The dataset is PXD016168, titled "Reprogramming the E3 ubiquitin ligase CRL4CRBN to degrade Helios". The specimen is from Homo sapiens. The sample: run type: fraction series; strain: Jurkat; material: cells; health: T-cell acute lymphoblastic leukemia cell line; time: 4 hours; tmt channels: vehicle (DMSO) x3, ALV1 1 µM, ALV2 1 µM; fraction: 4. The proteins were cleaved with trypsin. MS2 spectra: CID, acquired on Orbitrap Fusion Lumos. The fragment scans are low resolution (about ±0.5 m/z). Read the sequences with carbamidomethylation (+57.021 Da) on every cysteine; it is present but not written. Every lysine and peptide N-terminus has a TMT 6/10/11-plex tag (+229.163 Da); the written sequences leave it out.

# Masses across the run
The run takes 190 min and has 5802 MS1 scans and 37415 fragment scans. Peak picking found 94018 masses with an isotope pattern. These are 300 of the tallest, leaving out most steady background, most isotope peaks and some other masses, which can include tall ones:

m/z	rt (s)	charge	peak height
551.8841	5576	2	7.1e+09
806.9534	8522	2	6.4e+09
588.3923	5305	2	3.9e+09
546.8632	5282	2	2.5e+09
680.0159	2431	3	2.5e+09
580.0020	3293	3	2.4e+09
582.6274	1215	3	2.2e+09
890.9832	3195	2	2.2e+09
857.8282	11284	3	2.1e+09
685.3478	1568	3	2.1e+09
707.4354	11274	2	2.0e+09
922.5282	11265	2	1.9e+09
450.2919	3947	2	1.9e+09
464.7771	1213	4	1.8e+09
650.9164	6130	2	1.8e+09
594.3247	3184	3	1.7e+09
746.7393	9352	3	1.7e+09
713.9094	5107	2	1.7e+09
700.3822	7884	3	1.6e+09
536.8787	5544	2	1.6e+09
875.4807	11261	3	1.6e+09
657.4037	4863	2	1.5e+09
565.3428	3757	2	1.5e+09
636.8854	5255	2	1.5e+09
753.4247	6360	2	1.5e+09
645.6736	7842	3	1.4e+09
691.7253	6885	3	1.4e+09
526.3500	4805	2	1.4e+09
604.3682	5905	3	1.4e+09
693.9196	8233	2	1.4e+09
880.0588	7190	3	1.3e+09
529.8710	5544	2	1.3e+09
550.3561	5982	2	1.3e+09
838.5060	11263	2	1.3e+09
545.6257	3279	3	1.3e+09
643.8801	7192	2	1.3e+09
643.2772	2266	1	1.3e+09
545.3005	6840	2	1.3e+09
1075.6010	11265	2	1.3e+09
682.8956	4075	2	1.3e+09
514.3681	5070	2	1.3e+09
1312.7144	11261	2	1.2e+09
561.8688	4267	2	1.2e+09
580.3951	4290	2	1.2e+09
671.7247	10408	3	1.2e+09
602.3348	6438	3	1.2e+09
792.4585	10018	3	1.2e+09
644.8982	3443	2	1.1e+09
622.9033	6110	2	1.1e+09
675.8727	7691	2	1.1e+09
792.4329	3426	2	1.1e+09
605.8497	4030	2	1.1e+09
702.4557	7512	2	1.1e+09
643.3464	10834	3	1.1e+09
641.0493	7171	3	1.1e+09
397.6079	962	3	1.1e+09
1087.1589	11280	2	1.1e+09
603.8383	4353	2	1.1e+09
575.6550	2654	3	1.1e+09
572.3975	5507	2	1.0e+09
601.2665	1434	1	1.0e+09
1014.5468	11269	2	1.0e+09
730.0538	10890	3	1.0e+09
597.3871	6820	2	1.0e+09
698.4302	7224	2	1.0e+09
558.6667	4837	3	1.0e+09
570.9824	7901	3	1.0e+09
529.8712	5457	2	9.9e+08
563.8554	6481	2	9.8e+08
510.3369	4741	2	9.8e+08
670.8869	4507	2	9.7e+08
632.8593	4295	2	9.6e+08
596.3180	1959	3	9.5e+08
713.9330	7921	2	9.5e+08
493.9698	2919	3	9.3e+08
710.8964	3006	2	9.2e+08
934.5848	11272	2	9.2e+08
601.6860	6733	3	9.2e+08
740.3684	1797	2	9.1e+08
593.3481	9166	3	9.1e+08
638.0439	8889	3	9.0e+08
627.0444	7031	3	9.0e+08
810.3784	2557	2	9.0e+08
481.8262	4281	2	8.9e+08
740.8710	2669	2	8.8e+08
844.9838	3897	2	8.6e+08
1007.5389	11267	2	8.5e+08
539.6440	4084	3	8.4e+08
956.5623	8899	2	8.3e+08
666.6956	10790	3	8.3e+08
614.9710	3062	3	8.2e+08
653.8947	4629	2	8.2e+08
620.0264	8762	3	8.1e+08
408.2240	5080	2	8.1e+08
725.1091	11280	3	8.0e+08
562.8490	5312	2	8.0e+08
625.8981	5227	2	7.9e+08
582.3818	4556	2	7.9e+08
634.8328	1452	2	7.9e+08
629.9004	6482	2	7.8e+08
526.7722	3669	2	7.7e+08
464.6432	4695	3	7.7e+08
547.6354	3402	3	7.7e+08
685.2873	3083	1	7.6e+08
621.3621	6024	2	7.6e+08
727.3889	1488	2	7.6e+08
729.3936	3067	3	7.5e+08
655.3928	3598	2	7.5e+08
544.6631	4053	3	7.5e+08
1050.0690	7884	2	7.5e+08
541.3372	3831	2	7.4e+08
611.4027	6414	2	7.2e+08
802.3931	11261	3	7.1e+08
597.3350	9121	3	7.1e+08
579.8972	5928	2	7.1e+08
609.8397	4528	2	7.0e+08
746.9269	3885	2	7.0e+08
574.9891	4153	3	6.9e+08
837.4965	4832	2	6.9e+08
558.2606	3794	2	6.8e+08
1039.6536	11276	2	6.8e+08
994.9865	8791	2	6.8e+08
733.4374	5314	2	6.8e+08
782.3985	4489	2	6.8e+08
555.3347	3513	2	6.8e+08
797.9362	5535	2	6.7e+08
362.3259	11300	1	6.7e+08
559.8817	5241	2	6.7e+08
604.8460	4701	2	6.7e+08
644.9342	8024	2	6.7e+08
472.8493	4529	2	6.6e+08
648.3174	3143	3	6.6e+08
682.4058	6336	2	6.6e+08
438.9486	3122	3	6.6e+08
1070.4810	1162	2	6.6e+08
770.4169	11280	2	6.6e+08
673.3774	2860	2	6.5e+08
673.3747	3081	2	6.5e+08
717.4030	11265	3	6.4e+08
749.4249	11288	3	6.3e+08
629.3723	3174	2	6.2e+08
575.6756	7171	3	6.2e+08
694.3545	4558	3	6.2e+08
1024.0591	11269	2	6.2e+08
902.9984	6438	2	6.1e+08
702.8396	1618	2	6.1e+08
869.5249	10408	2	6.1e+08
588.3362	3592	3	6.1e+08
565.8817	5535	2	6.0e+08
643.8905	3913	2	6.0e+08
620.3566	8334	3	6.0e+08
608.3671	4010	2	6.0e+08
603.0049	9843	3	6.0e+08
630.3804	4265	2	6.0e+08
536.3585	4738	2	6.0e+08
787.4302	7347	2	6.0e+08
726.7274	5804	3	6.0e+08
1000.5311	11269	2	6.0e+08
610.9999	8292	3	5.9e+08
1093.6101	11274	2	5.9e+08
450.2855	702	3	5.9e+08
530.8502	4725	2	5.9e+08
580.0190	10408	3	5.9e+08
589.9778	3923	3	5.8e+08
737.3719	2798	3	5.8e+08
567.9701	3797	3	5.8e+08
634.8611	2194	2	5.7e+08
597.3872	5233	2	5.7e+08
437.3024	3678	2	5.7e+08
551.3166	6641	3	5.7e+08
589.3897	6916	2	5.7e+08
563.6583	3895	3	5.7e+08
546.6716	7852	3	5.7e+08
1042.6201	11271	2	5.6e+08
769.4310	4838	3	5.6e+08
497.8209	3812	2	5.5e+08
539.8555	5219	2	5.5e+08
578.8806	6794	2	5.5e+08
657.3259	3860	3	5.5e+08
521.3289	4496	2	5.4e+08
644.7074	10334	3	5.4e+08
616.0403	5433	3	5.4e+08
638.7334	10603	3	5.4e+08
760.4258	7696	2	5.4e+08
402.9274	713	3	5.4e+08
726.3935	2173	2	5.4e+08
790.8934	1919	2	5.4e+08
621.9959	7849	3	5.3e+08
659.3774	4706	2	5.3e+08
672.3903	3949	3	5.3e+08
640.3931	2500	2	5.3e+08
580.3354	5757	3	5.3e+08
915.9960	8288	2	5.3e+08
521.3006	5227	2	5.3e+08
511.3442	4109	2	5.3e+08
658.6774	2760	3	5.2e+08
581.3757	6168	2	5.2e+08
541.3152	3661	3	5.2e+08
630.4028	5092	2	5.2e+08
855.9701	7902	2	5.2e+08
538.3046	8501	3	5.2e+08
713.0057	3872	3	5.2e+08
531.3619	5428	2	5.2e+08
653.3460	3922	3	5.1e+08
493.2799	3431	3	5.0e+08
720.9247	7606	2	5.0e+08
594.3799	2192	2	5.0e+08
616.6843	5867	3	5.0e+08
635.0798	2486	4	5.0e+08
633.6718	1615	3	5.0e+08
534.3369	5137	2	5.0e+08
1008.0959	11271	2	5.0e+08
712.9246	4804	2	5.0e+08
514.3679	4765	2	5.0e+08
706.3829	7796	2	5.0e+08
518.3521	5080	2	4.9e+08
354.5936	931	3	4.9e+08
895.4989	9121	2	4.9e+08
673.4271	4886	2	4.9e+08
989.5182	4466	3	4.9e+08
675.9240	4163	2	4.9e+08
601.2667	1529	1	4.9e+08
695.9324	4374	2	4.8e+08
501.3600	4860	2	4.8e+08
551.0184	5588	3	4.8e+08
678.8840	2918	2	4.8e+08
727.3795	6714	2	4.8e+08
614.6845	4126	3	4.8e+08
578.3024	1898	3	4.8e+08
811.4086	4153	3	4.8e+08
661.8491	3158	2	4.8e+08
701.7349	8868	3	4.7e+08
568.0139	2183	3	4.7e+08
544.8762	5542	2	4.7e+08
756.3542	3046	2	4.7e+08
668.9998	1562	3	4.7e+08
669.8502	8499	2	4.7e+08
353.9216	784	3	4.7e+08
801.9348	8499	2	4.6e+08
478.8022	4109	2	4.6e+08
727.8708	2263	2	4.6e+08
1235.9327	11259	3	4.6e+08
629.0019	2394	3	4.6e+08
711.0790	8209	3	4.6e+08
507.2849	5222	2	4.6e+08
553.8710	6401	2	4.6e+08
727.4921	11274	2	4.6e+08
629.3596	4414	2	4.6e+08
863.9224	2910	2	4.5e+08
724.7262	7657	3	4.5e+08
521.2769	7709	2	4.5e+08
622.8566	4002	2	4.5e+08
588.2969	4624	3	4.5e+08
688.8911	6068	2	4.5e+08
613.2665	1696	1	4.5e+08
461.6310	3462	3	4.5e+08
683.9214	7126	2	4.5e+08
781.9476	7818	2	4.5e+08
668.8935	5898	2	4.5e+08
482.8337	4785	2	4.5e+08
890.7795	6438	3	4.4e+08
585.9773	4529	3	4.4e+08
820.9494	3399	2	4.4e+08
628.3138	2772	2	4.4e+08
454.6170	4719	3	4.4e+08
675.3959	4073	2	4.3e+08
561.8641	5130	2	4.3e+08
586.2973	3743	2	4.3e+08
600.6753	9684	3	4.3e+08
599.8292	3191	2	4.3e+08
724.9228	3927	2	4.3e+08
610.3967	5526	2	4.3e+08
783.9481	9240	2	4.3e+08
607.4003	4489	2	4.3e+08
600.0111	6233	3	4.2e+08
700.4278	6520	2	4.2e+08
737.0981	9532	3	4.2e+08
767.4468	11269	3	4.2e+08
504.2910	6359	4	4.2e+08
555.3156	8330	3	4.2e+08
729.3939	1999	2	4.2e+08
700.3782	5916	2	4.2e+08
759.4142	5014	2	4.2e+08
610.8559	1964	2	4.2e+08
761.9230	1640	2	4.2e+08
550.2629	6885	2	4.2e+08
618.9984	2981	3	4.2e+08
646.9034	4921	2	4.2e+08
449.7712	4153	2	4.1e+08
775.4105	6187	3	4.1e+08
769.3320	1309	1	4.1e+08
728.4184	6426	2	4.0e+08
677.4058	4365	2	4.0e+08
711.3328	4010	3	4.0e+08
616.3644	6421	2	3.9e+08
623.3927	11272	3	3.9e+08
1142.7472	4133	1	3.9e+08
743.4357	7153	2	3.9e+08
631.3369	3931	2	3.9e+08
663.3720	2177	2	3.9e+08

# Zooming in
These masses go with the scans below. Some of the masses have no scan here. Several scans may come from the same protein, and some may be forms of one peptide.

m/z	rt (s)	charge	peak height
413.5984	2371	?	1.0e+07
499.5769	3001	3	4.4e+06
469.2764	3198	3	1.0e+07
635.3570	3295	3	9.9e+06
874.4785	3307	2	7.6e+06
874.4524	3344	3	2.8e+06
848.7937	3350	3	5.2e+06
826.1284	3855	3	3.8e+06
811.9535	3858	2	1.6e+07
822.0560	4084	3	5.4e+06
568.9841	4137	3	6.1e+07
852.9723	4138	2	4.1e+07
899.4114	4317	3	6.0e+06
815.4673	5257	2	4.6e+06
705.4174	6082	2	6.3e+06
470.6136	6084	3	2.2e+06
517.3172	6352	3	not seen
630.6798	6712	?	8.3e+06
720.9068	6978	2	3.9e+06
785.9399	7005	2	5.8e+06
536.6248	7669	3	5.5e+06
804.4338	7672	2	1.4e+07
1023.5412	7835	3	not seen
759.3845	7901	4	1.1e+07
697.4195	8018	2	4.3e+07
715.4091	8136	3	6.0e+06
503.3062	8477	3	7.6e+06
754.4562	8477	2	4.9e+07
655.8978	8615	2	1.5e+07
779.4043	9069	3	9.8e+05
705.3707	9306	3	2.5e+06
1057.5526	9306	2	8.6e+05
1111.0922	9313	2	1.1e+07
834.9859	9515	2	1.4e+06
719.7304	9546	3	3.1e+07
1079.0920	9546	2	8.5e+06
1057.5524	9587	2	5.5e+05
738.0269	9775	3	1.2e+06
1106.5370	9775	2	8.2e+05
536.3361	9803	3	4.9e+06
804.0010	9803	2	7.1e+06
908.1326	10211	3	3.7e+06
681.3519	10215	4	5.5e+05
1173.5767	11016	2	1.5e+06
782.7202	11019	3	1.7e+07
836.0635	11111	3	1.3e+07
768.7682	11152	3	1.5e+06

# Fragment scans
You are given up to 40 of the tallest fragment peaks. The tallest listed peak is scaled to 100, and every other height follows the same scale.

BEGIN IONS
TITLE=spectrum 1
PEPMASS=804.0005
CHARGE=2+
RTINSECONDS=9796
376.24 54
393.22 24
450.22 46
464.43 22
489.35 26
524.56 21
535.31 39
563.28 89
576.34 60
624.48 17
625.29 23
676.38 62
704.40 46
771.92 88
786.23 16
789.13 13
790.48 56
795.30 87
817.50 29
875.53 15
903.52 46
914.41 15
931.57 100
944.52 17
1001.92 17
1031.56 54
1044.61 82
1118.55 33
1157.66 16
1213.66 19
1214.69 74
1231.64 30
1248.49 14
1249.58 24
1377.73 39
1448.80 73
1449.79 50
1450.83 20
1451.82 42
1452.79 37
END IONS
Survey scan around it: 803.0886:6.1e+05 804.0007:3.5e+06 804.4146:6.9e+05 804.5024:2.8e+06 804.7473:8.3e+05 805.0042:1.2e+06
Annotated peaks:
376.24  y1
489.35  y2
576.34  y3
704.40  y4
817.50  y5
931.57  y6
1044.61  y7
1157.66  y8
1214.69  y9
393.22  b1
450.22  b2
563.28  b3
676.38  b4
790.48  b5
903.52  b6
1031.56  b7
1118.55  b8
1231.64  b9
914.41  y6-NH3
1213.66  b9-H2O
535.31  a3
875.53  a6
795.30  parent-H2O++
Call: YGIINLQSLK - 99%
From: DDB1- and CUL4-associated factor 4 (DCAF4, Q8WV16)

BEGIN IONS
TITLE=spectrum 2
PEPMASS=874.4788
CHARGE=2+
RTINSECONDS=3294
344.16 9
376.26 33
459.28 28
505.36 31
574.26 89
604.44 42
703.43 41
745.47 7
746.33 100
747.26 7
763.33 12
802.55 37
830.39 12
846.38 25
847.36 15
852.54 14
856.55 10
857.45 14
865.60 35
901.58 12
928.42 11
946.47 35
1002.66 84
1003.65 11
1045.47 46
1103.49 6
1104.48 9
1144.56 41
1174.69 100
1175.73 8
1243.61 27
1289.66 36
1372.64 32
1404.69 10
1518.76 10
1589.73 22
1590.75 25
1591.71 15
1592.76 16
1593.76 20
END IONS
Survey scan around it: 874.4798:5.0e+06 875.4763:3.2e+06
Annotated peaks:
376.26  y1
505.36  y2
604.44  y3
703.43  y4
802.55  y5
901.58  y6
1002.66  y7
1174.69  y9
1289.66  y10
1404.69  y11
344.16  b1
459.28  b2
574.26  b3
746.33  b5
946.47  b7
1045.47  b8
1144.56  b9
1243.61  b10
1372.64  b11
830.39  b6-NH3
928.42  b7-H2O
865.60  parent-H2O++
747.26  b5 M+1
1003.65  y7 M+1
1175.73  y9 M+1
Call: NDDGDTVVVVEK - 99%
From: Syntaxin-2 (STX2, P32856)

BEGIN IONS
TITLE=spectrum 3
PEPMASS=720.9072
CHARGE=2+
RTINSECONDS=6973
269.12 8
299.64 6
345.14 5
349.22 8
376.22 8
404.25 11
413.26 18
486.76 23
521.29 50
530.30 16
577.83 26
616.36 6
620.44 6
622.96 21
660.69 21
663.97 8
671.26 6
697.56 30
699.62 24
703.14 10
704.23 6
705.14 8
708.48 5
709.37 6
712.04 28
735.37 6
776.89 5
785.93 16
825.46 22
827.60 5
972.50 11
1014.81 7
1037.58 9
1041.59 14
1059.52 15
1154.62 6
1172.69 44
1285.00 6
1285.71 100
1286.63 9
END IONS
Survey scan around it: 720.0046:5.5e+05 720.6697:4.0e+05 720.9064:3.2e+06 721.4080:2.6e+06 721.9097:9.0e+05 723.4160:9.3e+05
Annotated peaks:
269.12  y2
616.36  y5
1037.58  y9
404.25  b2
697.56  b5
825.46  b6
972.50  b7
1059.52  b8
1172.69  b9
1285.71  b10
299.64  y5-H2O++
413.26  y7-H2O++
1041.59  b8-H2O
1154.62  b9-H2O
376.22  a2
712.04  parent-H2O++
1286.63  b10 M+1
Call: SSPPVQFSLLH - 99%
From: AP-2 complex subunit alpha-1 (AP2A1, O95782)

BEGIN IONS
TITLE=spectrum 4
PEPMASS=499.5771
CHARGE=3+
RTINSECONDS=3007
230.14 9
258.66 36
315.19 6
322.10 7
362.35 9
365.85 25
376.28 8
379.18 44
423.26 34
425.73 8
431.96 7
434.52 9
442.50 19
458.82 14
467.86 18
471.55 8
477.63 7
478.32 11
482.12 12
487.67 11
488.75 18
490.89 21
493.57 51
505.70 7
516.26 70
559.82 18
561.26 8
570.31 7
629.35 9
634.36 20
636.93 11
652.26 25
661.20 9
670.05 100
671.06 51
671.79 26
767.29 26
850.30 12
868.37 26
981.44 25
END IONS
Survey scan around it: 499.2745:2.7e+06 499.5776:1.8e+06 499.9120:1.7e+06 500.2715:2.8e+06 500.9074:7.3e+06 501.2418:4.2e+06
Annotated peaks:
322.10  y2
379.18  y3
516.26  y4
258.66  y4++
629.35  y5
315.19  y5++
365.85  y6++
423.26  y7++
652.26  b3
767.29  b4
868.37  b5
434.52  b5++
981.44  b6
559.82  b7++
634.36  b3-H2O
850.30  b5-H2O
425.73  b5-H2O++
493.57  parent-H2O+++
Call: CFDDTIHGFR - 99%
From: Oxysterol-binding protein-related protein 1 (OSBPL1A, Q9BXW6)

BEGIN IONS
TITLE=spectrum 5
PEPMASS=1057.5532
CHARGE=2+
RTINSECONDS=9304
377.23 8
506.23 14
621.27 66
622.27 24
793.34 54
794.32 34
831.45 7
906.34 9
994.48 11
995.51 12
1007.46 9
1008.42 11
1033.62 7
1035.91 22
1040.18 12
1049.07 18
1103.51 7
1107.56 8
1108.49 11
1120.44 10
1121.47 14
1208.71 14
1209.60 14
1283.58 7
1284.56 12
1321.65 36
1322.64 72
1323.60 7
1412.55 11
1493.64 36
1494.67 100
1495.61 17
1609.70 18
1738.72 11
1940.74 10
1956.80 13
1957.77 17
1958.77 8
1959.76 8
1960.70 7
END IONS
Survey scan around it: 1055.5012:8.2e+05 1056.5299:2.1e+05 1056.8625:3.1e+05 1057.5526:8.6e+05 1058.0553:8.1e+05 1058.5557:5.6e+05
Annotated peaks:
831.45  y7
994.48  y8
1107.56  y9
1208.71  y10
1321.65  y11
1493.64  y13
377.23  b1
506.23  b2
621.27  b3
793.34  b5
906.34  b6
1007.46  b7
1120.44  b8
1283.58  b9
1103.51  b8-NH3
622.27  b3 M+1
794.32  b5 M+1
Call: FQ[Deamidated]DGDLTLYQSNTILR - 95%
From: Glutathione S-transferase P (GSTP1, P09211)

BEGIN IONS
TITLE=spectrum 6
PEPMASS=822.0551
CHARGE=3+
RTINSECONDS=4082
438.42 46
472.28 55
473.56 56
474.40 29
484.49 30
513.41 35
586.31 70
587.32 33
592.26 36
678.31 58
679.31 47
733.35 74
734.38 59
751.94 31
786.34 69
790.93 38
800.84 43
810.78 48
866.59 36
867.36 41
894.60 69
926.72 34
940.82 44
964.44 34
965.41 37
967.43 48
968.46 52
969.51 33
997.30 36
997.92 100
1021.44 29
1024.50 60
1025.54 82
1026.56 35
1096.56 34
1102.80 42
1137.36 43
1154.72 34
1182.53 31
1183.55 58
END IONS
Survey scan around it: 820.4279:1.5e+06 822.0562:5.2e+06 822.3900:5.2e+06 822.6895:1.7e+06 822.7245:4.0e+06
Annotated peaks:
472.28  y4
586.31  y5
733.35  y6
967.43  y8
1024.50  y9
1182.53  y11
592.26  y11++
786.34  y15++
678.31  b4
964.44  b7
1021.44  b8
866.59  b15++
587.32  y5 M+1
Call: EFGDNTAGCTSAGPHFNPLSR - 99%
From: Superoxide dismutase [Cu-Zn] (SOD1, P00441)

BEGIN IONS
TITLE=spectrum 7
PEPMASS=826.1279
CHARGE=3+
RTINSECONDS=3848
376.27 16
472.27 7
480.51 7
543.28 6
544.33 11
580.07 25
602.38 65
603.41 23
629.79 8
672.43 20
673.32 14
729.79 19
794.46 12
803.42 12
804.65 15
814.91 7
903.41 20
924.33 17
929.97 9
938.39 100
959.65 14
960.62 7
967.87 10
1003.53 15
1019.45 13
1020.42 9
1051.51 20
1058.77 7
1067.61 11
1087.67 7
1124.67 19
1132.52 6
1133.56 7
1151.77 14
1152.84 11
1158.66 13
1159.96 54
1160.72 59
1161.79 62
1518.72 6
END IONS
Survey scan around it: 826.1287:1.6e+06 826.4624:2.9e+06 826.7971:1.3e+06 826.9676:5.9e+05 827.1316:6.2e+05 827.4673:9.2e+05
Annotated peaks:
376.27  y1
602.38  y3
959.65  y4
480.51  y4++
1087.67  y5
544.33  y5++
1158.66  y6
580.07  y6++
729.79  y9++
794.46  y10++
903.41  y12++
967.87  y13++
1003.53  y14++
472.27  b2
543.28  b3
672.43  b4
803.42  b5
1019.45  b7
1132.52  b8
938.39  b13++
1051.51  b15++
603.41  y3 M+1
960.62  y4 M+1
1020.42  b7 M+1
Call: NQAEMSELSVAQKPEK - 99%
From: a variant or close relative of Zinc finger CCCH domain-containing protein 14 (ZC3H14, Q6PJT7)

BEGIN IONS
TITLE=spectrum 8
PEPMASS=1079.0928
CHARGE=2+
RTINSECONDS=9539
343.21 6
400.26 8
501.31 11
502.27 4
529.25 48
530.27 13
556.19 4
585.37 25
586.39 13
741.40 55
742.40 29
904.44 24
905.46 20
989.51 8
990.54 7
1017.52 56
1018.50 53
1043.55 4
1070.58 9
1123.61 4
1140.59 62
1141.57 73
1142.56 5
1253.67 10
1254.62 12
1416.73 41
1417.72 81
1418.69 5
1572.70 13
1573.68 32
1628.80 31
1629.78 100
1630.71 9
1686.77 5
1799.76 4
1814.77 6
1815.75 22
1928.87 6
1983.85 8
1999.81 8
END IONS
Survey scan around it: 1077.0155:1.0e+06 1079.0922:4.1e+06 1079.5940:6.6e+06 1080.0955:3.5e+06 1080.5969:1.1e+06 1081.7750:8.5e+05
Annotated peaks:
585.37  y5
1043.55  y9
1140.59  y10
1253.67  y11
1416.73  y12
1628.80  y14
1814.77  y16
343.21  b1
400.26  b2
529.25  b3
741.40  b5
904.44  b6
1017.52  b7
1572.70  b12
1123.61  y10-NH3
501.31  a3
989.51  a7
530.27  b3 M+1
742.40  b5 M+1
Call: LGEPDYIPSQQDILLAR - 99%
From: Guanine nucleotide-binding protein subunit alpha-13 (GNA13, Q14344)

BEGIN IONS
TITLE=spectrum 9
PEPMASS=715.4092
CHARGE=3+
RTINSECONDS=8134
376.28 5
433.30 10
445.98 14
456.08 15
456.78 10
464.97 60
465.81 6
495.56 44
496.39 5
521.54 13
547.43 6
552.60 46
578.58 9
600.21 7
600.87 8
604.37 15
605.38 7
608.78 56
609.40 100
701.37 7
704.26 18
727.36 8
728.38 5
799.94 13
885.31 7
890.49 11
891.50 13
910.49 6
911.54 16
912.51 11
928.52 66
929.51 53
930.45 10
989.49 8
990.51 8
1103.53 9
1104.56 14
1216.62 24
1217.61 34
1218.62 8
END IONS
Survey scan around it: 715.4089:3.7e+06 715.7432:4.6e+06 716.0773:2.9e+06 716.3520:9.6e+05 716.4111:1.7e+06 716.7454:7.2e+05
Annotated peaks:
376.28  y1
433.30  y2
547.43  y3
604.37  y4
928.52  y7
464.97  y7++
521.54  y8++
578.58  y9++
727.36  b5
890.49  b6
445.98  b6++
989.49  b7
495.56  b7++
1103.53  b8
552.60  b8++
1216.62  b9
608.78  b9++
799.94  b13++
885.31  b15++
701.37  y5-NH3
910.49  y7-H2O
911.54  y7-NH3
605.38  y4 M+1
728.38  b5 M+1
912.51  y7-NH3 M+1
Call: LASPEYVNLPINGNGK - 99%
From: Glutathione S-transferase P (GSTP1, P09211)

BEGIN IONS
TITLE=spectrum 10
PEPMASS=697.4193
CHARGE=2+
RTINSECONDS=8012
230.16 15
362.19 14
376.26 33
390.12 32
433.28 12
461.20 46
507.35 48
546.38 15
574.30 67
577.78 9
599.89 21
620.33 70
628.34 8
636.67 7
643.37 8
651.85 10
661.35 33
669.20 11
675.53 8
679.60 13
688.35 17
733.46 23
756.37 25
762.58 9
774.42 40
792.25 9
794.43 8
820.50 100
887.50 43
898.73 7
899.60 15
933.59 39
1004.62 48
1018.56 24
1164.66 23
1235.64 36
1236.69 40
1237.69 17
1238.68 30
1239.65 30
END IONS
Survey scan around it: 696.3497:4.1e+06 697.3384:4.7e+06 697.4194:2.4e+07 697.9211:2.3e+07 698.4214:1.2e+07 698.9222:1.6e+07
Annotated peaks:
376.26  y1
507.35  y2
620.33  y3
733.46  y4
820.50  y5
933.59  y6
1004.62  y7
390.12  b1
461.20  b2
574.30  b3
661.35  b4
774.42  b5
887.50  b6
1018.56  b7
643.37  b4-H2O
756.37  b5-H2O
362.19  a1
433.28  a2
546.38  a3
688.35  parent-H2O++
Call: CAISILMK - 99%
From: L-lactate dehydrogenase A chain (LDHA, P00338)

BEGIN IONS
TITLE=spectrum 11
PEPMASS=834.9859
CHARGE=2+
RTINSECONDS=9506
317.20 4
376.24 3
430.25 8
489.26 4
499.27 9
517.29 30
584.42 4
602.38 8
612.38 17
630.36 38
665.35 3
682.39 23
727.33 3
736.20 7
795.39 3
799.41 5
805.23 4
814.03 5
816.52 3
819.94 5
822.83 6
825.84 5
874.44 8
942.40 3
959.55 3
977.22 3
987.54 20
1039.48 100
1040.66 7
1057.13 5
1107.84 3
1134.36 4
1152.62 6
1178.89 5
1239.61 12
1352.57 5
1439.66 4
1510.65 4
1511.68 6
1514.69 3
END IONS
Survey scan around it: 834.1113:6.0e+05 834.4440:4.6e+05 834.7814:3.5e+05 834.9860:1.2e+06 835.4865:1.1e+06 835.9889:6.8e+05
Annotated peaks:
682.39  y6
795.39  y7
942.40  y8
1039.48  y9
1152.62  y10
1239.61  y11
317.20  b1
430.25  b2
517.29  b3
630.36  b4
727.33  b5
874.44  b6
987.54  b7
665.35  y6-NH3
499.27  b3-H2O
612.38  b4-H2O
489.26  a3
602.38  a4
959.55  a7
1040.66  y9 M+1
Call: SLSIPFIPQNPAR - 99%
From: Nuclear RNA export factor 1 (NXF1, Q9UBU9)

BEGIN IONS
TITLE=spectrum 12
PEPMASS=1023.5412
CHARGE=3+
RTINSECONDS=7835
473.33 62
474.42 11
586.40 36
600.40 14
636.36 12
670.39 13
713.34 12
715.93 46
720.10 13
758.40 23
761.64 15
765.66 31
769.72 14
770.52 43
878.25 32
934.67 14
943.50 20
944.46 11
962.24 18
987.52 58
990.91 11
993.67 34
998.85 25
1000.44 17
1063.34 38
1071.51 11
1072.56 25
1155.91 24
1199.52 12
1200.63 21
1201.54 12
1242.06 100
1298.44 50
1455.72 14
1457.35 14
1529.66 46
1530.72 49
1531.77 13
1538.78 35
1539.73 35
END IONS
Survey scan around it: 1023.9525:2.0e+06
Annotated peaks:
473.33  y2
586.40  y3
943.50  y7
1072.56  y8
1200.63  y9
1538.78  y12
769.72  y12++
1000.44  b6
1071.51  b7
1199.52  b8
600.40  b8++
715.93  b10++
1529.66  b11
765.66  b11++
878.25  b13++
934.67  b14++
1063.34  b16++
1242.06  b20++
1298.44  b21++
758.40  y5 or b4
998.85  y16++ or b15++
1155.91  y19++ or b18++
474.42  y2 M+1
944.46  y7 M+1
1201.54  y9 M+1
1530.72  b11 M+1
1539.73  y12 M+1
Call: RGEWELAQACVPQLQEGQGDIPK as its M+1 isotope - 65% / RGEWELAQACVPQLQ[Deamidated]EGQGDIPK - 25% / RGEWELAQACVPQ[Deamidated]LQEGQGDIPK - 5%
Either deamidation, or the instrument picked a heavier isotope.
From: Zinc finger FYVE domain-containing protein 26 (ZFYVE26, Q68DK2)

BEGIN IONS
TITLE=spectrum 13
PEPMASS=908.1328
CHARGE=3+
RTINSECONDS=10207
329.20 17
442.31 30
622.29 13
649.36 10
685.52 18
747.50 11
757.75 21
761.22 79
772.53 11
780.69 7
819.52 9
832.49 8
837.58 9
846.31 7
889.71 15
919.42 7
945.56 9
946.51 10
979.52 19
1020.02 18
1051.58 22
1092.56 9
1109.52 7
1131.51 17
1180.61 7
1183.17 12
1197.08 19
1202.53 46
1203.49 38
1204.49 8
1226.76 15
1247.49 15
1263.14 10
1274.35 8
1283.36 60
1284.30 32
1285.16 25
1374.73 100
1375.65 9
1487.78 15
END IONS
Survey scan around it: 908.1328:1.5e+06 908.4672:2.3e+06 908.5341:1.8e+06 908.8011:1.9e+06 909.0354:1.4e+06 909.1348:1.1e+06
Annotated peaks:
919.42  y7
1202.53  y10
780.69  y11++
846.31  y12++
889.71  y13++
1131.51  y17++
1197.08  y18++
622.29  b3
832.49  b5
945.56  b6
761.22  b9++
1109.52  b15++
1203.49  y10 M+1
Call: TMCPLLSMKPGEYSYFSPR - 99%
From: Condensin complex subunit 2 (NCAPH, Q15003)

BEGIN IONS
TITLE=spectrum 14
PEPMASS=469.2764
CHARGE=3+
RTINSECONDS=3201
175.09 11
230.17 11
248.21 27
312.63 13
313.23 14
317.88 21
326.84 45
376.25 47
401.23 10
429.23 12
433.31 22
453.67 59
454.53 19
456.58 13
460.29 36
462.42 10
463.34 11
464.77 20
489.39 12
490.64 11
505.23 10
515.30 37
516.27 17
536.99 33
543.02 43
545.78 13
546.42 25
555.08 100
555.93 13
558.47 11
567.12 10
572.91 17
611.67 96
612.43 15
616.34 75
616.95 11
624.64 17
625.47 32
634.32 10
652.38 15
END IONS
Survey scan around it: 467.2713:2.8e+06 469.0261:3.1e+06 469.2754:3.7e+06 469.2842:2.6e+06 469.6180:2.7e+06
Annotated peaks:
376.25  y1
489.39  y2
515.30  y6++
625.47  a3
463.34  parent-H2O+++
Call: FFEYTLK - 65% / SETSGPQIK as its M+1 isotope - 20%
More than one peptide fits the precursor and some of the fragments.
From: Sodium/hydrogen exchanger 7 (SLC9A7, Q96T83), if the peptide is right

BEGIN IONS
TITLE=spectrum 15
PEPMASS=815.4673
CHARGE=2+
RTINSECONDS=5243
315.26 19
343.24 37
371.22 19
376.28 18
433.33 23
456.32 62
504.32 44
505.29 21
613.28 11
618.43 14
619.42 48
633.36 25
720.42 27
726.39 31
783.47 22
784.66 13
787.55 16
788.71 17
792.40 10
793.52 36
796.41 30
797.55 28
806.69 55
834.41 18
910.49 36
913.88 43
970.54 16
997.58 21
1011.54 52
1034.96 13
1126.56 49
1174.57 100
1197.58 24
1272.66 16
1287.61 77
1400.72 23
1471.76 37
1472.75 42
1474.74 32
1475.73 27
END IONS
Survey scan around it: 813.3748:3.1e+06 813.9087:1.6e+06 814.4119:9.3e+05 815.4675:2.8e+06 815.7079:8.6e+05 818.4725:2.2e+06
Annotated peaks:
376.28  y1
433.33  y2
504.32  y3
633.36  y4
796.41  y5
910.49  y6
1011.54  y7
1174.57  y8
1287.61  y9
343.24  b1
456.32  b2
619.42  b3
720.42  b4
834.41  b5
997.58  b6
1126.56  b7
1197.58  b8
315.26  a1
806.69  parent-H2O++
Call: LIYTNYEAGK - 99%
From: Glutathione S-transferase P (GSTP1, P09211)

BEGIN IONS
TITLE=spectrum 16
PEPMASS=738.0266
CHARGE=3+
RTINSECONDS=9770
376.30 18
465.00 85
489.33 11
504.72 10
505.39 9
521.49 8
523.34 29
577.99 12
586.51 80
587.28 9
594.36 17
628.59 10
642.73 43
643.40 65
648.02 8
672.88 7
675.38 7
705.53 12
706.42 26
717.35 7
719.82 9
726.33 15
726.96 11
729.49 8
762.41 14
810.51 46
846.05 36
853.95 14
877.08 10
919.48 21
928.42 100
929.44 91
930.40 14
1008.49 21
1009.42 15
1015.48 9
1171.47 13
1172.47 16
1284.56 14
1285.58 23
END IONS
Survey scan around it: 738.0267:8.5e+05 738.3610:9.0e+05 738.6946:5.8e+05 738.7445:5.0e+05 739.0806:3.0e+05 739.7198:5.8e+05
Annotated peaks:
928.42  y8
465.00  y8++
521.49  y9++
1008.49  b7
504.72  b7++
1171.47  b8
586.51  b8++
1284.56  b9
642.73  b9++
762.41  b5-H2O
1009.42  b7 M+1
Call: TMCGTLDYLPPEMIEGR - 90%
From: Aurora kinase B (AURKB, Q96GD4) (or a close relative)

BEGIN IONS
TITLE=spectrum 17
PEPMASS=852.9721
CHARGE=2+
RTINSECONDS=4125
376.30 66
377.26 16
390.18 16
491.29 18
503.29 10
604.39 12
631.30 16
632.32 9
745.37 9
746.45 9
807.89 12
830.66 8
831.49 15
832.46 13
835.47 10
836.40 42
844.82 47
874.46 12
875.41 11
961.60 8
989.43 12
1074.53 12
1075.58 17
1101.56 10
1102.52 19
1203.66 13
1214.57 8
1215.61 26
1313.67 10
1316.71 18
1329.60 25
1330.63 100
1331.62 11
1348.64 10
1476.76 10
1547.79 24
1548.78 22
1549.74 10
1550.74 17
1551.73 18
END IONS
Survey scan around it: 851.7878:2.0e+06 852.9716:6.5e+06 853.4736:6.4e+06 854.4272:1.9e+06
Annotated peaks:
376.30  y1
491.29  y2
604.39  y3
831.49  y5
1074.53  y7
390.18  b1
503.29  b2
631.30  b3
745.37  b4
874.46  b5
1101.56  b7
1214.57  b8
1329.60  b9
844.82  parent-NH3++
377.26  y1 M+1
Call: CLQNENLIDK - 99%
From: Protein transport protein Sec16A (SEC16A, O15027)

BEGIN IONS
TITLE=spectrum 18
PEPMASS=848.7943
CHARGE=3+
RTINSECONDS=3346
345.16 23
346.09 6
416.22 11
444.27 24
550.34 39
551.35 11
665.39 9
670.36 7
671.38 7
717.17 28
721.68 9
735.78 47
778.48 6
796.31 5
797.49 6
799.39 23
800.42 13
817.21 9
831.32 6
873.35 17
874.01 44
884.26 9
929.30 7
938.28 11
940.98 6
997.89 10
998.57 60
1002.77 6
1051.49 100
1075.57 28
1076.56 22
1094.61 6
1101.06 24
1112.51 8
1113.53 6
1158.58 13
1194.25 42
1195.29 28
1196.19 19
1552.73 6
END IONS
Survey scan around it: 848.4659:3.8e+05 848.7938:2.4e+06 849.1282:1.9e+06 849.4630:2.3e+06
Annotated peaks:
550.34  y3
665.39  y4
778.48  y5
1075.57  y8
717.17  y9++
873.35  y12++
938.28  y13++
1002.77  y14++
1051.49  y15++
1101.06  y16++
345.16  b1
444.27  b2
670.36  b4
799.39  b5
1112.51  b8
735.78  b9++
884.26  b12++
940.98  b13++
997.89  b14++
1094.61  b8-H2O
416.22  a2
551.35  y3 M+1
800.42  b5 M+1
1076.56  y8 M+1
1113.53  b8 M+1
Call: DVPEEPSEKPEALDSSK - 99%
From: Zinc finger FYVE domain-containing protein 26 (ZFYVE26, Q68DK2)

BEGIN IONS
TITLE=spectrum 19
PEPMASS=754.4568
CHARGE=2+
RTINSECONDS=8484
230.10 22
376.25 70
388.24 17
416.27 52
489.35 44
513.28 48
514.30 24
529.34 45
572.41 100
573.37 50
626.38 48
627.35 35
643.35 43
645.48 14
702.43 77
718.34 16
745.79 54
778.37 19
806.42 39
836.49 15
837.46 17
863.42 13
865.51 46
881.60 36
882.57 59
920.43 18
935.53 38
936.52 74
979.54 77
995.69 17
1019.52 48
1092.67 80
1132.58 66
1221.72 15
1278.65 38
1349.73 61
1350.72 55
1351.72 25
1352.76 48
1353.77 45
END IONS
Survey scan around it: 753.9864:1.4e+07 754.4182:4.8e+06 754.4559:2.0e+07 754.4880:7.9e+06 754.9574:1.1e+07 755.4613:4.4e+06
Annotated peaks:
376.25  y1
489.35  y2
645.48  y4
702.43  y5
865.51  y6
979.54  y7
1092.67  y8
416.27  b1
529.34  b2
643.35  b3
806.42  b4
863.42  b5
920.43  b6
1019.52  b7
1132.58  b8
626.38  b3-NH3
388.24  a1
778.37  a4
745.79  parent-H2O++
Call: WLNYGGVIK - 99%
From: DNA primase small subunit (PRIM1, P49642)

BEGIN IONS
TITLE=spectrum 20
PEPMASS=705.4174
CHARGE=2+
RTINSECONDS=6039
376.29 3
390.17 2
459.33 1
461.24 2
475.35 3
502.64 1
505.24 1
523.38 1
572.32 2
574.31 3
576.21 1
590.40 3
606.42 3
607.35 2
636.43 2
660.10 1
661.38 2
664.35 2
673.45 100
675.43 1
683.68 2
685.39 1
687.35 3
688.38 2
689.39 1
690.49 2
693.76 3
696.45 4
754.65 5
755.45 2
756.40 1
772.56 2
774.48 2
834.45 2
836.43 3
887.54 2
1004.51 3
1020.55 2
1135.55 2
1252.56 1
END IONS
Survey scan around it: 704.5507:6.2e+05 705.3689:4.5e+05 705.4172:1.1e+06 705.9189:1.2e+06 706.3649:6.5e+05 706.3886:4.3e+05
Against scan 10, the neutral mass is about 16.00 Da heavier. Recurring here: that scan's b3, b4, b5, b6 and y1. Shifted by that mass: scan 10's y3 to 636.43, y5 to 836.43.
Annotated peaks:
376.29  y1
636.43  y3
836.43  y5
475.35  y6++
574.31  b3
661.38  b4
774.48  b5
887.54  b6
696.45  parent-H2O++
Call: CAISILM[Oxidation]K - 90%
From: L-lactate dehydrogenase A chain (LDHA, P00338)

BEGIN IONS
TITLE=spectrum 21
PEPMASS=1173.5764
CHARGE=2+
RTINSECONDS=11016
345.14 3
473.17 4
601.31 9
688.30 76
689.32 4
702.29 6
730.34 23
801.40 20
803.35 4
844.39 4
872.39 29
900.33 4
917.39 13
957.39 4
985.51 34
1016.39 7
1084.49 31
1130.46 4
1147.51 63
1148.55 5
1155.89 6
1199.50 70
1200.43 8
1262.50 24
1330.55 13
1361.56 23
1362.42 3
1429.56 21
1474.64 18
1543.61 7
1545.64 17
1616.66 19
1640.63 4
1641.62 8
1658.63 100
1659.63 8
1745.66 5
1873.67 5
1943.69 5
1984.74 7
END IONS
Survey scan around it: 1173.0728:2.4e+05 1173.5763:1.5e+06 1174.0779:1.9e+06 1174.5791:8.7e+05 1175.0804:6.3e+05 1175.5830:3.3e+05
Annotated peaks:
688.30  y6
803.35  y7
917.39  y8
1016.39  y9
1147.51  y10
1262.50  y11
1361.56  y12
1474.64  y13
1545.64  y14
1616.66  y15
1745.66  y16
1873.67  y17
345.14  b1
473.17  b2
601.31  b3
730.34  b4
801.40  b5
872.39  b6
985.51  b7
1084.49  b8
1199.50  b9
1330.55  b10
1429.56  b11
1543.61  b12
1658.63  b13
900.33  y8-NH3
1130.46  y10-NH3
1984.74  y18-NH3
1640.63  b13-H2O
1641.62  b13-NH3
702.29  a4
844.39  a6
957.39  a7
689.32  y6 M+1
1148.55  y10 M+1
1200.43  b9 M+1
1362.42  y12 M+1
1659.63  b13 M+1
Call: DQQEAALVDMVNDGVEDLR - 99%
From: Glutathione S-transferase P (GSTP1, P09211)

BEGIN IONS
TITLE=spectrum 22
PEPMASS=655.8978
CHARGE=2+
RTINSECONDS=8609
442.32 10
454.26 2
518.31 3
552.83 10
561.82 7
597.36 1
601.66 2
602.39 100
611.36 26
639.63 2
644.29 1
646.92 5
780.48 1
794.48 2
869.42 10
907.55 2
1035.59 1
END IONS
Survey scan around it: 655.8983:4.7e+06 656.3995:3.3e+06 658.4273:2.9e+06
Annotated peaks:
869.42  y9
442.32  b2
794.48  b6
907.55  b7
1035.59  b8
646.92  parent-H2O++
Call: VLPPSALQSVA - 90%
From: Aurora kinase B (AURKB, Q96GD4)

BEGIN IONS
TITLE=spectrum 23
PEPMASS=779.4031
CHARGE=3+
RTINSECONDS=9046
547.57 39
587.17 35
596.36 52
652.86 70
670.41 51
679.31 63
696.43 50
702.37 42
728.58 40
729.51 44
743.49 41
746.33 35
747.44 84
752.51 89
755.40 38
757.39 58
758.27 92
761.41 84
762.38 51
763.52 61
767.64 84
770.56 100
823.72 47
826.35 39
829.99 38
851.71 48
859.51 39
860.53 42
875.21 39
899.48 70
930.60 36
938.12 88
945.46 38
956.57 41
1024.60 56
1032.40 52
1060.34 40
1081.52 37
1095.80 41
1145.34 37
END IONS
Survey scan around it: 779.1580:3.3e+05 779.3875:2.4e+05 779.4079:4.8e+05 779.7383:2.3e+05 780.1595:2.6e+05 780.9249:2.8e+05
Annotated peaks:
587.17  y7
702.37  y8
945.46  y10
1032.40  y11
670.41  b4
899.48  b7
652.86  b10++
696.43  b11++
1081.52  b20++
Call: DLLVTGAYEISDQS[Formyl]GGAGGLR - 40%
From: Transmembrane emp24 domain-containing protein 10 (TMED10, P49755), if the peptide is right

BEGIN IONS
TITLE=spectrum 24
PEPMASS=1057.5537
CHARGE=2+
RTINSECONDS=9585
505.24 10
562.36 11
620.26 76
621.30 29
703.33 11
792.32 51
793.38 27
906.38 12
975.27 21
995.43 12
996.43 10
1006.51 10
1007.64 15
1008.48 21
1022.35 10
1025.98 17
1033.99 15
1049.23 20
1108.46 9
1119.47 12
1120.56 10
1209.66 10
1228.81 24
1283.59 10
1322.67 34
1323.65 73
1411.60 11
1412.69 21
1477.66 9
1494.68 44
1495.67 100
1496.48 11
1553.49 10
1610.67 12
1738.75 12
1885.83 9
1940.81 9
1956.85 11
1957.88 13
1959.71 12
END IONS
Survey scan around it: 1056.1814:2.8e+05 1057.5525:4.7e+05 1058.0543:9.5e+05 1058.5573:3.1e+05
Annotated peaks:
703.33  y6
995.43  y8
1108.46  y9
1209.66  y10
1322.67  y11
1494.68  y13
505.24  b2
620.26  b3
792.32  b5
1006.51  b7
1119.47  b8
1411.60  b10
1477.66  y13-NH3
1049.23  parent-NH3++
621.30  b3 M+1
793.38  b5 M+1
Call: FQDGDLTLYQ[Deamidated]SNTILR - 70%
From: Glutathione S-transferase P (GSTP1, P09211), if the peptide is right

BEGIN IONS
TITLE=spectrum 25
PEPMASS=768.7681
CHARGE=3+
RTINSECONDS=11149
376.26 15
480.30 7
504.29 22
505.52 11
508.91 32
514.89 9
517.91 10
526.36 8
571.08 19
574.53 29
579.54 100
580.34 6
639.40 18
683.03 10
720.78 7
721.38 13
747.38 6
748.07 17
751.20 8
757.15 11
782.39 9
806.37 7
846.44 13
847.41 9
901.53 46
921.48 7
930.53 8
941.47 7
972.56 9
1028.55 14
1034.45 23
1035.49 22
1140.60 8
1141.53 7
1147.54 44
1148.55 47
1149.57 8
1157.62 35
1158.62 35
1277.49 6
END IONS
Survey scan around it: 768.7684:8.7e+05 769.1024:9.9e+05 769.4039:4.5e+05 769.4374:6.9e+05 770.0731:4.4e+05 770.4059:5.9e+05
Annotated peaks:
376.26  y1
504.29  y2
846.44  y5
480.30  y6++
1157.62  y8
579.54  y8++
1034.45  b8
517.91  b8++
1147.54  b9
574.53  b9++
941.47  y6-H2O
1140.60  y8-NH3
972.56  y16-H2O++
508.91  b8-H2O++
720.78  b12-H2O++
847.41  y5 M+1
1141.53  y8-NH3 M+1
Call: LSTVDMTGIPTLDNLQK - 90%
From: Phosphatidylglycerophosphatase and protein-tyrosine phosphatase 1 (PTPMT1, Q8WUK0)

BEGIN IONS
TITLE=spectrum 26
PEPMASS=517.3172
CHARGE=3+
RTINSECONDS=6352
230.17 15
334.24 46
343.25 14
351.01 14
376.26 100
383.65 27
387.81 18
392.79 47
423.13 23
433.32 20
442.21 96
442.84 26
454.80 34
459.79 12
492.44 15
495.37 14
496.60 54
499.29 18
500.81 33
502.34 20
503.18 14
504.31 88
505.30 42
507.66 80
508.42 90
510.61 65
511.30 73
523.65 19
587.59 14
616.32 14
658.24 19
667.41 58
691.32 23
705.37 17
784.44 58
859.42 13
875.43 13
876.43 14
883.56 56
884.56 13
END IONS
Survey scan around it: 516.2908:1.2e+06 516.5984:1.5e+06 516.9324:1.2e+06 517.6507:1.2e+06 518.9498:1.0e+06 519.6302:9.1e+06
Annotated peaks:
376.26  y1
504.31  y2
667.41  y3
334.24  y3++
343.25  b1
784.44  b5
392.79  b5++
883.56  b6
442.21  b6++
523.65  b7++
433.32  b6-H2O++
383.65  y4++ or b5-H2O++
511.30  parent-H2O+++
884.56  b6 M+1
Call: LAELQVYQK - 99%
From: Zinc finger FYVE domain-containing protein 26 (ZFYVE26, Q68DK2)

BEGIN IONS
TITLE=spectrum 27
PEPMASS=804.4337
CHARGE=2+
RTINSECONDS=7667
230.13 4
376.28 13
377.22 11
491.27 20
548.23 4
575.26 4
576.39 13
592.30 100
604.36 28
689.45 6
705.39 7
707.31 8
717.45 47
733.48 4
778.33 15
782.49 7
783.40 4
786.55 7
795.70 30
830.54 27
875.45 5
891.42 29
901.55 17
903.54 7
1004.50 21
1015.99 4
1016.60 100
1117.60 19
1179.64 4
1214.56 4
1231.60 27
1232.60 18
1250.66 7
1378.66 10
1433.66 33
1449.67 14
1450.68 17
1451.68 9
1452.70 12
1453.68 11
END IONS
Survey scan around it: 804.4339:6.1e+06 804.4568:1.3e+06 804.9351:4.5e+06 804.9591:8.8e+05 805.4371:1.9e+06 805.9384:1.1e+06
Annotated peaks:
592.30  y5
707.31  y6
778.33  y7
891.42  y8
1004.50  y9
1231.60  y11
604.36  b3
717.45  b4
830.54  b5
901.55  b6
1016.60  b7
1433.66  b11
575.26  y5-NH3
1214.56  y11-NH3
576.39  a3
689.45  a4
377.22  y3 or b1
491.27  y4 or b2
1117.60  y10 or b8
795.70  parent-H2O++
1232.60  y11 M+1
Call: FNLILADTNSDR - 99%
From: DDB1- and CUL4-associated factor 4 (DCAF4, Q8WV16)

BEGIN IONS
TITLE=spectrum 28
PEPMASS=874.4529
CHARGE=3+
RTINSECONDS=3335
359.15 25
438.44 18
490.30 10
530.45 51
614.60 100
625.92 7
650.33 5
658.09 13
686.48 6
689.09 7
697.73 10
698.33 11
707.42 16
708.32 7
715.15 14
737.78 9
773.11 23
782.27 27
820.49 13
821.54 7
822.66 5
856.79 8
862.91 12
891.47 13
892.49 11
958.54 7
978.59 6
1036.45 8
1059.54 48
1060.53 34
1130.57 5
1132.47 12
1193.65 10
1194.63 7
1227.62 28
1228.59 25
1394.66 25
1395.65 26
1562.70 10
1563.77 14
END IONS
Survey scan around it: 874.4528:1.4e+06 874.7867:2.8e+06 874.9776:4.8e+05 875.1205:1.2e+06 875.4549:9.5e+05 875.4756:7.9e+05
Annotated peaks:
490.30  y3
650.33  y4
438.44  y7++
1059.54  y9
530.45  y9++
1130.57  y10
1227.62  y11
614.60  y11++
658.09  y12++
686.48  y13++
715.15  y14++
1132.47  y23++
359.15  b1
820.49  b6
891.47  b7
978.59  b8
1193.65  b10
625.92  b11++
1394.66  b13
698.33  b13++
1562.70  b15
782.27  b15++
689.09  b13-H2O++
773.11  b15-H2O++
707.42  b5 or y5
1060.53  y9 M+1
1194.63  b10 M+1
1228.59  y11 M+1
1395.65  b13 M+1
Call: EPGPPLASSQGGSPAPSPAGCGGK - 99%
From: Male-specific lethal 1 homolog (MSL1, Q68DK7)

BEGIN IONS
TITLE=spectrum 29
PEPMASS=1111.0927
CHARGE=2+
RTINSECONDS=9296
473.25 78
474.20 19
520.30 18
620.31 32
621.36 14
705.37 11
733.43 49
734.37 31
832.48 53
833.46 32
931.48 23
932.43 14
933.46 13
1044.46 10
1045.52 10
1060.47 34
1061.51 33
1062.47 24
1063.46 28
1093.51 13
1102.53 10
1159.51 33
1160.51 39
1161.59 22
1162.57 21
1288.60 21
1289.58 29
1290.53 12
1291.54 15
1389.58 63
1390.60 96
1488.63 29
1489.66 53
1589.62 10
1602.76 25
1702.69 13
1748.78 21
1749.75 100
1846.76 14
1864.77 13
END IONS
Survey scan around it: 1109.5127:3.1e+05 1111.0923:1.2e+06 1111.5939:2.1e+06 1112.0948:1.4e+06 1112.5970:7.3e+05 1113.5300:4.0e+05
Annotated peaks:
1093.51  y7
1748.78  y12
1488.63  y10-H2O
1602.76  y11-NH3
1102.53  parent-NH3++
Call: QNELRQEM[Oxidation]LDDVQK as its M+1 isotope - 40% / ESWNGENIESVKQSR - 15%
More than one peptide fits the precursor and some of the fragments.

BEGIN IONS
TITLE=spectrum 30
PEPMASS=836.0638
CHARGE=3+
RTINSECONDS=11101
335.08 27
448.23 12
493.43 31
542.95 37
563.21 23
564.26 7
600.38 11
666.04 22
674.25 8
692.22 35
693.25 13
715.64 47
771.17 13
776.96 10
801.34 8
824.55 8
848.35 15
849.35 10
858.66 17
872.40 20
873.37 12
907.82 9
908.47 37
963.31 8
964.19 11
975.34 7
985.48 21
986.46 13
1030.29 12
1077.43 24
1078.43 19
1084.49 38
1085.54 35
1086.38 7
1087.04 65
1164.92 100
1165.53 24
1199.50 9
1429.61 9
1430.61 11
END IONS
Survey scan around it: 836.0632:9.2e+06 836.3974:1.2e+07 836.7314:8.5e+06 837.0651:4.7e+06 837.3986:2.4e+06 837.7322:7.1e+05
Relative to scan 21, the neutral mass is about 160.03 Da heavier. Shared peaks include that scan's b5, b6, b7, b8, b9 and b11. Shifted by that mass: that scan's y6 to 848.35 (y7 here), y7 to 963.31 (y8 here), y8 to 1077.43 (y9 here).
Annotated peaks:
335.08  y2
448.23  y3
563.21  y4
692.22  y5
848.35  y7
963.31  y8
1077.43  y9
801.34  b5
872.40  b6
985.48  b7
493.43  b7++
1084.49  b8
542.95  b8++
1199.50  b9
600.38  b9++
666.04  b10++
1429.61  b11
715.64  b11++
858.66  b14++
907.82  b15++
1030.29  b17++
1164.92  b19++
674.25  y5-H2O
564.26  y4 M+1
693.25  y5 M+1
873.37  b6 M+1
986.46  b7 M+1
1078.43  y9 M+1
Call: DQQEAALVDMVNDGVEDLRC - 99%
From: Glutathione S-transferase P (GSTP1, P09211)

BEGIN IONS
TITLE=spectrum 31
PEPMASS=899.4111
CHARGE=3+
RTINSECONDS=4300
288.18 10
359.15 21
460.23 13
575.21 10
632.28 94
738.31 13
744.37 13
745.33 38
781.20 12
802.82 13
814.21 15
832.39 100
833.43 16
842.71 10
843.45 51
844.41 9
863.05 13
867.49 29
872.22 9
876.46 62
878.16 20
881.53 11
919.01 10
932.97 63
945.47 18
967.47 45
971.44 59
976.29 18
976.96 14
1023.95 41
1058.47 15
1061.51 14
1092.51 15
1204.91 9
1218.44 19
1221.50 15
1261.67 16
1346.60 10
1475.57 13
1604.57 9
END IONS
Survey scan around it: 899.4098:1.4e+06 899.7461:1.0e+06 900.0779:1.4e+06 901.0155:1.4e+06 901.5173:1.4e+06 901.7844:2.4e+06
Annotated peaks:
288.18  y2
460.23  y4
575.21  y5
632.28  y6
745.33  y7
832.39  y8
945.47  y9
1092.51  y10
1221.50  y11
359.15  b1
744.37  b4
843.45  b5
971.44  b6
1058.47  b7
1218.44  b8
1346.60  b9
1475.57  b10
738.31  b10++
1604.57  b11
802.82  b11++
876.46  b12++
932.97  b13++
976.29  b14++
1061.51  b16++
1204.91  b19++
1261.67  b20++
867.49  b12-H2O++
967.47  b14-H2O++
1023.95  b15-H2O++
833.43  y8 M+1
844.41  b5 M+1
Call: EPCQVQSCQEEM[Oxidation]ISLGDGDIR - 99%
From: Condensin complex subunit 2 (NCAPH, Q15003)

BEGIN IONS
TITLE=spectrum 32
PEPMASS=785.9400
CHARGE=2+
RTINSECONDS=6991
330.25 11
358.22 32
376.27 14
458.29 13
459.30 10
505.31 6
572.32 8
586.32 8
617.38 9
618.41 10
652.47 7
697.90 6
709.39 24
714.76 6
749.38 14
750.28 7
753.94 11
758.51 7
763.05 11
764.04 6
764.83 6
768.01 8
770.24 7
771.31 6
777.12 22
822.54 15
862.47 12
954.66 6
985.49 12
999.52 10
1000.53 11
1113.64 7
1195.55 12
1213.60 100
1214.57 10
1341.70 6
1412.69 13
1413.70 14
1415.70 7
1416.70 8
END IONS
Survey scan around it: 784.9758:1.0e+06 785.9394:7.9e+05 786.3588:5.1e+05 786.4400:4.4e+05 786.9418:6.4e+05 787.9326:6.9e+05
Annotated peaks:
376.27  y1
505.31  y2
652.47  y3
709.39  y4
822.54  y5
985.49  y6
1213.60  y8
358.22  b1
586.32  b3
749.38  b4
862.47  b5
1195.55  b8
330.25  a1
777.12  parent-H2O++
750.28  b4 M+1
1214.57  y8 M+1
Call: QPMYLGFEK - 99%
From: DEP domain-containing protein 1B (DEPDC1B, Q8WUY9)

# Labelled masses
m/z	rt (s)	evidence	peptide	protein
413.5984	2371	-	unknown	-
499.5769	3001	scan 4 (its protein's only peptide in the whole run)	CFDDTIHGFR	OSBPL1A (rests on one peptide)
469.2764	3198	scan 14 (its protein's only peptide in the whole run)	FFEYTLK (uncertain)	SLC9A7, if the peptide is right (rests on one peptide)
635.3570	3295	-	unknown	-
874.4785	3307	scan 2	NDDGDTVVVVEK	STX2
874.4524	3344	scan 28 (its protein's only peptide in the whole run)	EPGPPLASSQGGSPAPSPAGCGGK	MSL1 (rests on one peptide)
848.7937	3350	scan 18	DVPEEPSEKPEALDSSK	ZFYVE26
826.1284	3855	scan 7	NQAEMSELSVAQKPEK	a variant or close relative of ZC3H14
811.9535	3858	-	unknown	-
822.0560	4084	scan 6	EFGDNTAGCTSAGPHFNPLSR	SOD1
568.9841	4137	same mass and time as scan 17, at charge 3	CLQNENLIDK	SEC16A
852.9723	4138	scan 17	CLQNENLIDK	SEC16A
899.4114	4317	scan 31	EPCQVQSCQEEM[Oxidation]ISLGDGDIR	NCAPH
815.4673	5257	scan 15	LIYTNYEAGK	GSTP1
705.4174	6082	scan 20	CAISILM[Oxidation]K	LDHA
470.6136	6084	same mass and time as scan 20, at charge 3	CAISILM[Oxidation]K	LDHA
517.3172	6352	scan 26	LAELQVYQK	ZFYVE26
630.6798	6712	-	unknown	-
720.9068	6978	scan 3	SSPPVQFSLLH	AP2A1
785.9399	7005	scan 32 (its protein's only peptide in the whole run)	QPMYLGFEK	DEPDC1B (rests on one peptide)
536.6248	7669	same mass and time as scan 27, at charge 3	FNLILADTNSDR	DCAF4
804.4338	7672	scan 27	FNLILADTNSDR	DCAF4
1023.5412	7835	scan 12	RGEWELAQACVPQLQEGQGDIPK as its M+1 isotope (uncertain)	ZFYVE26
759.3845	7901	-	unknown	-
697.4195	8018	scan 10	CAISILMK	LDHA
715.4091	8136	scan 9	LASPEYVNLPINGNGK	GSTP1
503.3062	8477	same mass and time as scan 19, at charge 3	WLNYGGVIK	PRIM1
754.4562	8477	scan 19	WLNYGGVIK	PRIM1
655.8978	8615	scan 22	VLPPSALQSVA	AURKB
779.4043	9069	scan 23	DLLVTGAYEISDQS[Formyl]GGAGGLR (only a guess)	TMED10, if the peptide is right
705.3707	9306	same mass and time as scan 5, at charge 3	FQ[Deamidated]DGDLTLYQSNTILR	GSTP1
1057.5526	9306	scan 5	FQ[Deamidated]DGDLTLYQSNTILR	GSTP1
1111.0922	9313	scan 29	QNELRQEM[Oxidation]LDDVQK as its M+1 isotope (only a guess)	-
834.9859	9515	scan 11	SLSIPFIPQNPAR	NXF1
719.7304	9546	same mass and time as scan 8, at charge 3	LGEPDYIPSQQDILLAR	GNA13
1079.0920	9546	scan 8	LGEPDYIPSQQDILLAR	GNA13
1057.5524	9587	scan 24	FQDGDLTLYQ[Deamidated]SNTILR (uncertain)	GSTP1, if the peptide is right
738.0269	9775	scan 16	TMCGTLDYLPPEMIEGR	AURKB (or a close relative)
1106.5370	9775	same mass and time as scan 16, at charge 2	TMCGTLDYLPPEMIEGR	AURKB (or a close relative)
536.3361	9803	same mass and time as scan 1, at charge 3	YGIINLQSLK	DCAF4
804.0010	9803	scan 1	YGIINLQSLK	DCAF4
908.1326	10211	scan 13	TMCPLLSMKPGEYSYFSPR	NCAPH
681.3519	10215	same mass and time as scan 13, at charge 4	TMCPLLSMKPGEYSYFSPR	NCAPH
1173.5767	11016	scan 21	DQQEAALVDMVNDGVEDLR	GSTP1
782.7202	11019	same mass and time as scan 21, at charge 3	DQQEAALVDMVNDGVEDLR	GSTP1
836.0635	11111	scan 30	DQQEAALVDMVNDGVEDLRC	GSTP1
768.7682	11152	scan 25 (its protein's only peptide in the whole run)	LSTVDMTGIPTLDNLQK	PTPMT1 (rests on one peptide)

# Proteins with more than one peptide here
- Scans 1 and 27: 2 peptides of DDB1- and CUL4-associated factor 4 (DCAF4, Q8WV16). These scans cover residues 174-185 and 199-208 of its 495 residues.
- Scans 5, 9, 15, 21 and 30: 5 peptides of Glutathione S-transferase P (GSTP1, P09211). These scans cover residues 56-71, 83-102, 107-116 and 194-209 of its 210 residues. Scan 24 may belong here too.
- Scans 12, 18 and 26: 3 peptides of Zinc finger FYVE domain-containing protein 26 (ZFYVE26, Q68DK2). These scans cover residues 26-48, 1515-1523 and 1874-1890 of its 2539 residues.
- Scans 13 and 31: 2 peptides of Condensin complex subunit 2 (NCAPH, Q15003). These scans cover residues 395-434 of its 741 residues.
- Scans 16 and 22: 2 peptides of Aurora kinase B (AURKB, Q96GD4). These scans cover residues 232-248 and 334-344 of its 344 residues. 1 of the peptides could also come from a close relative.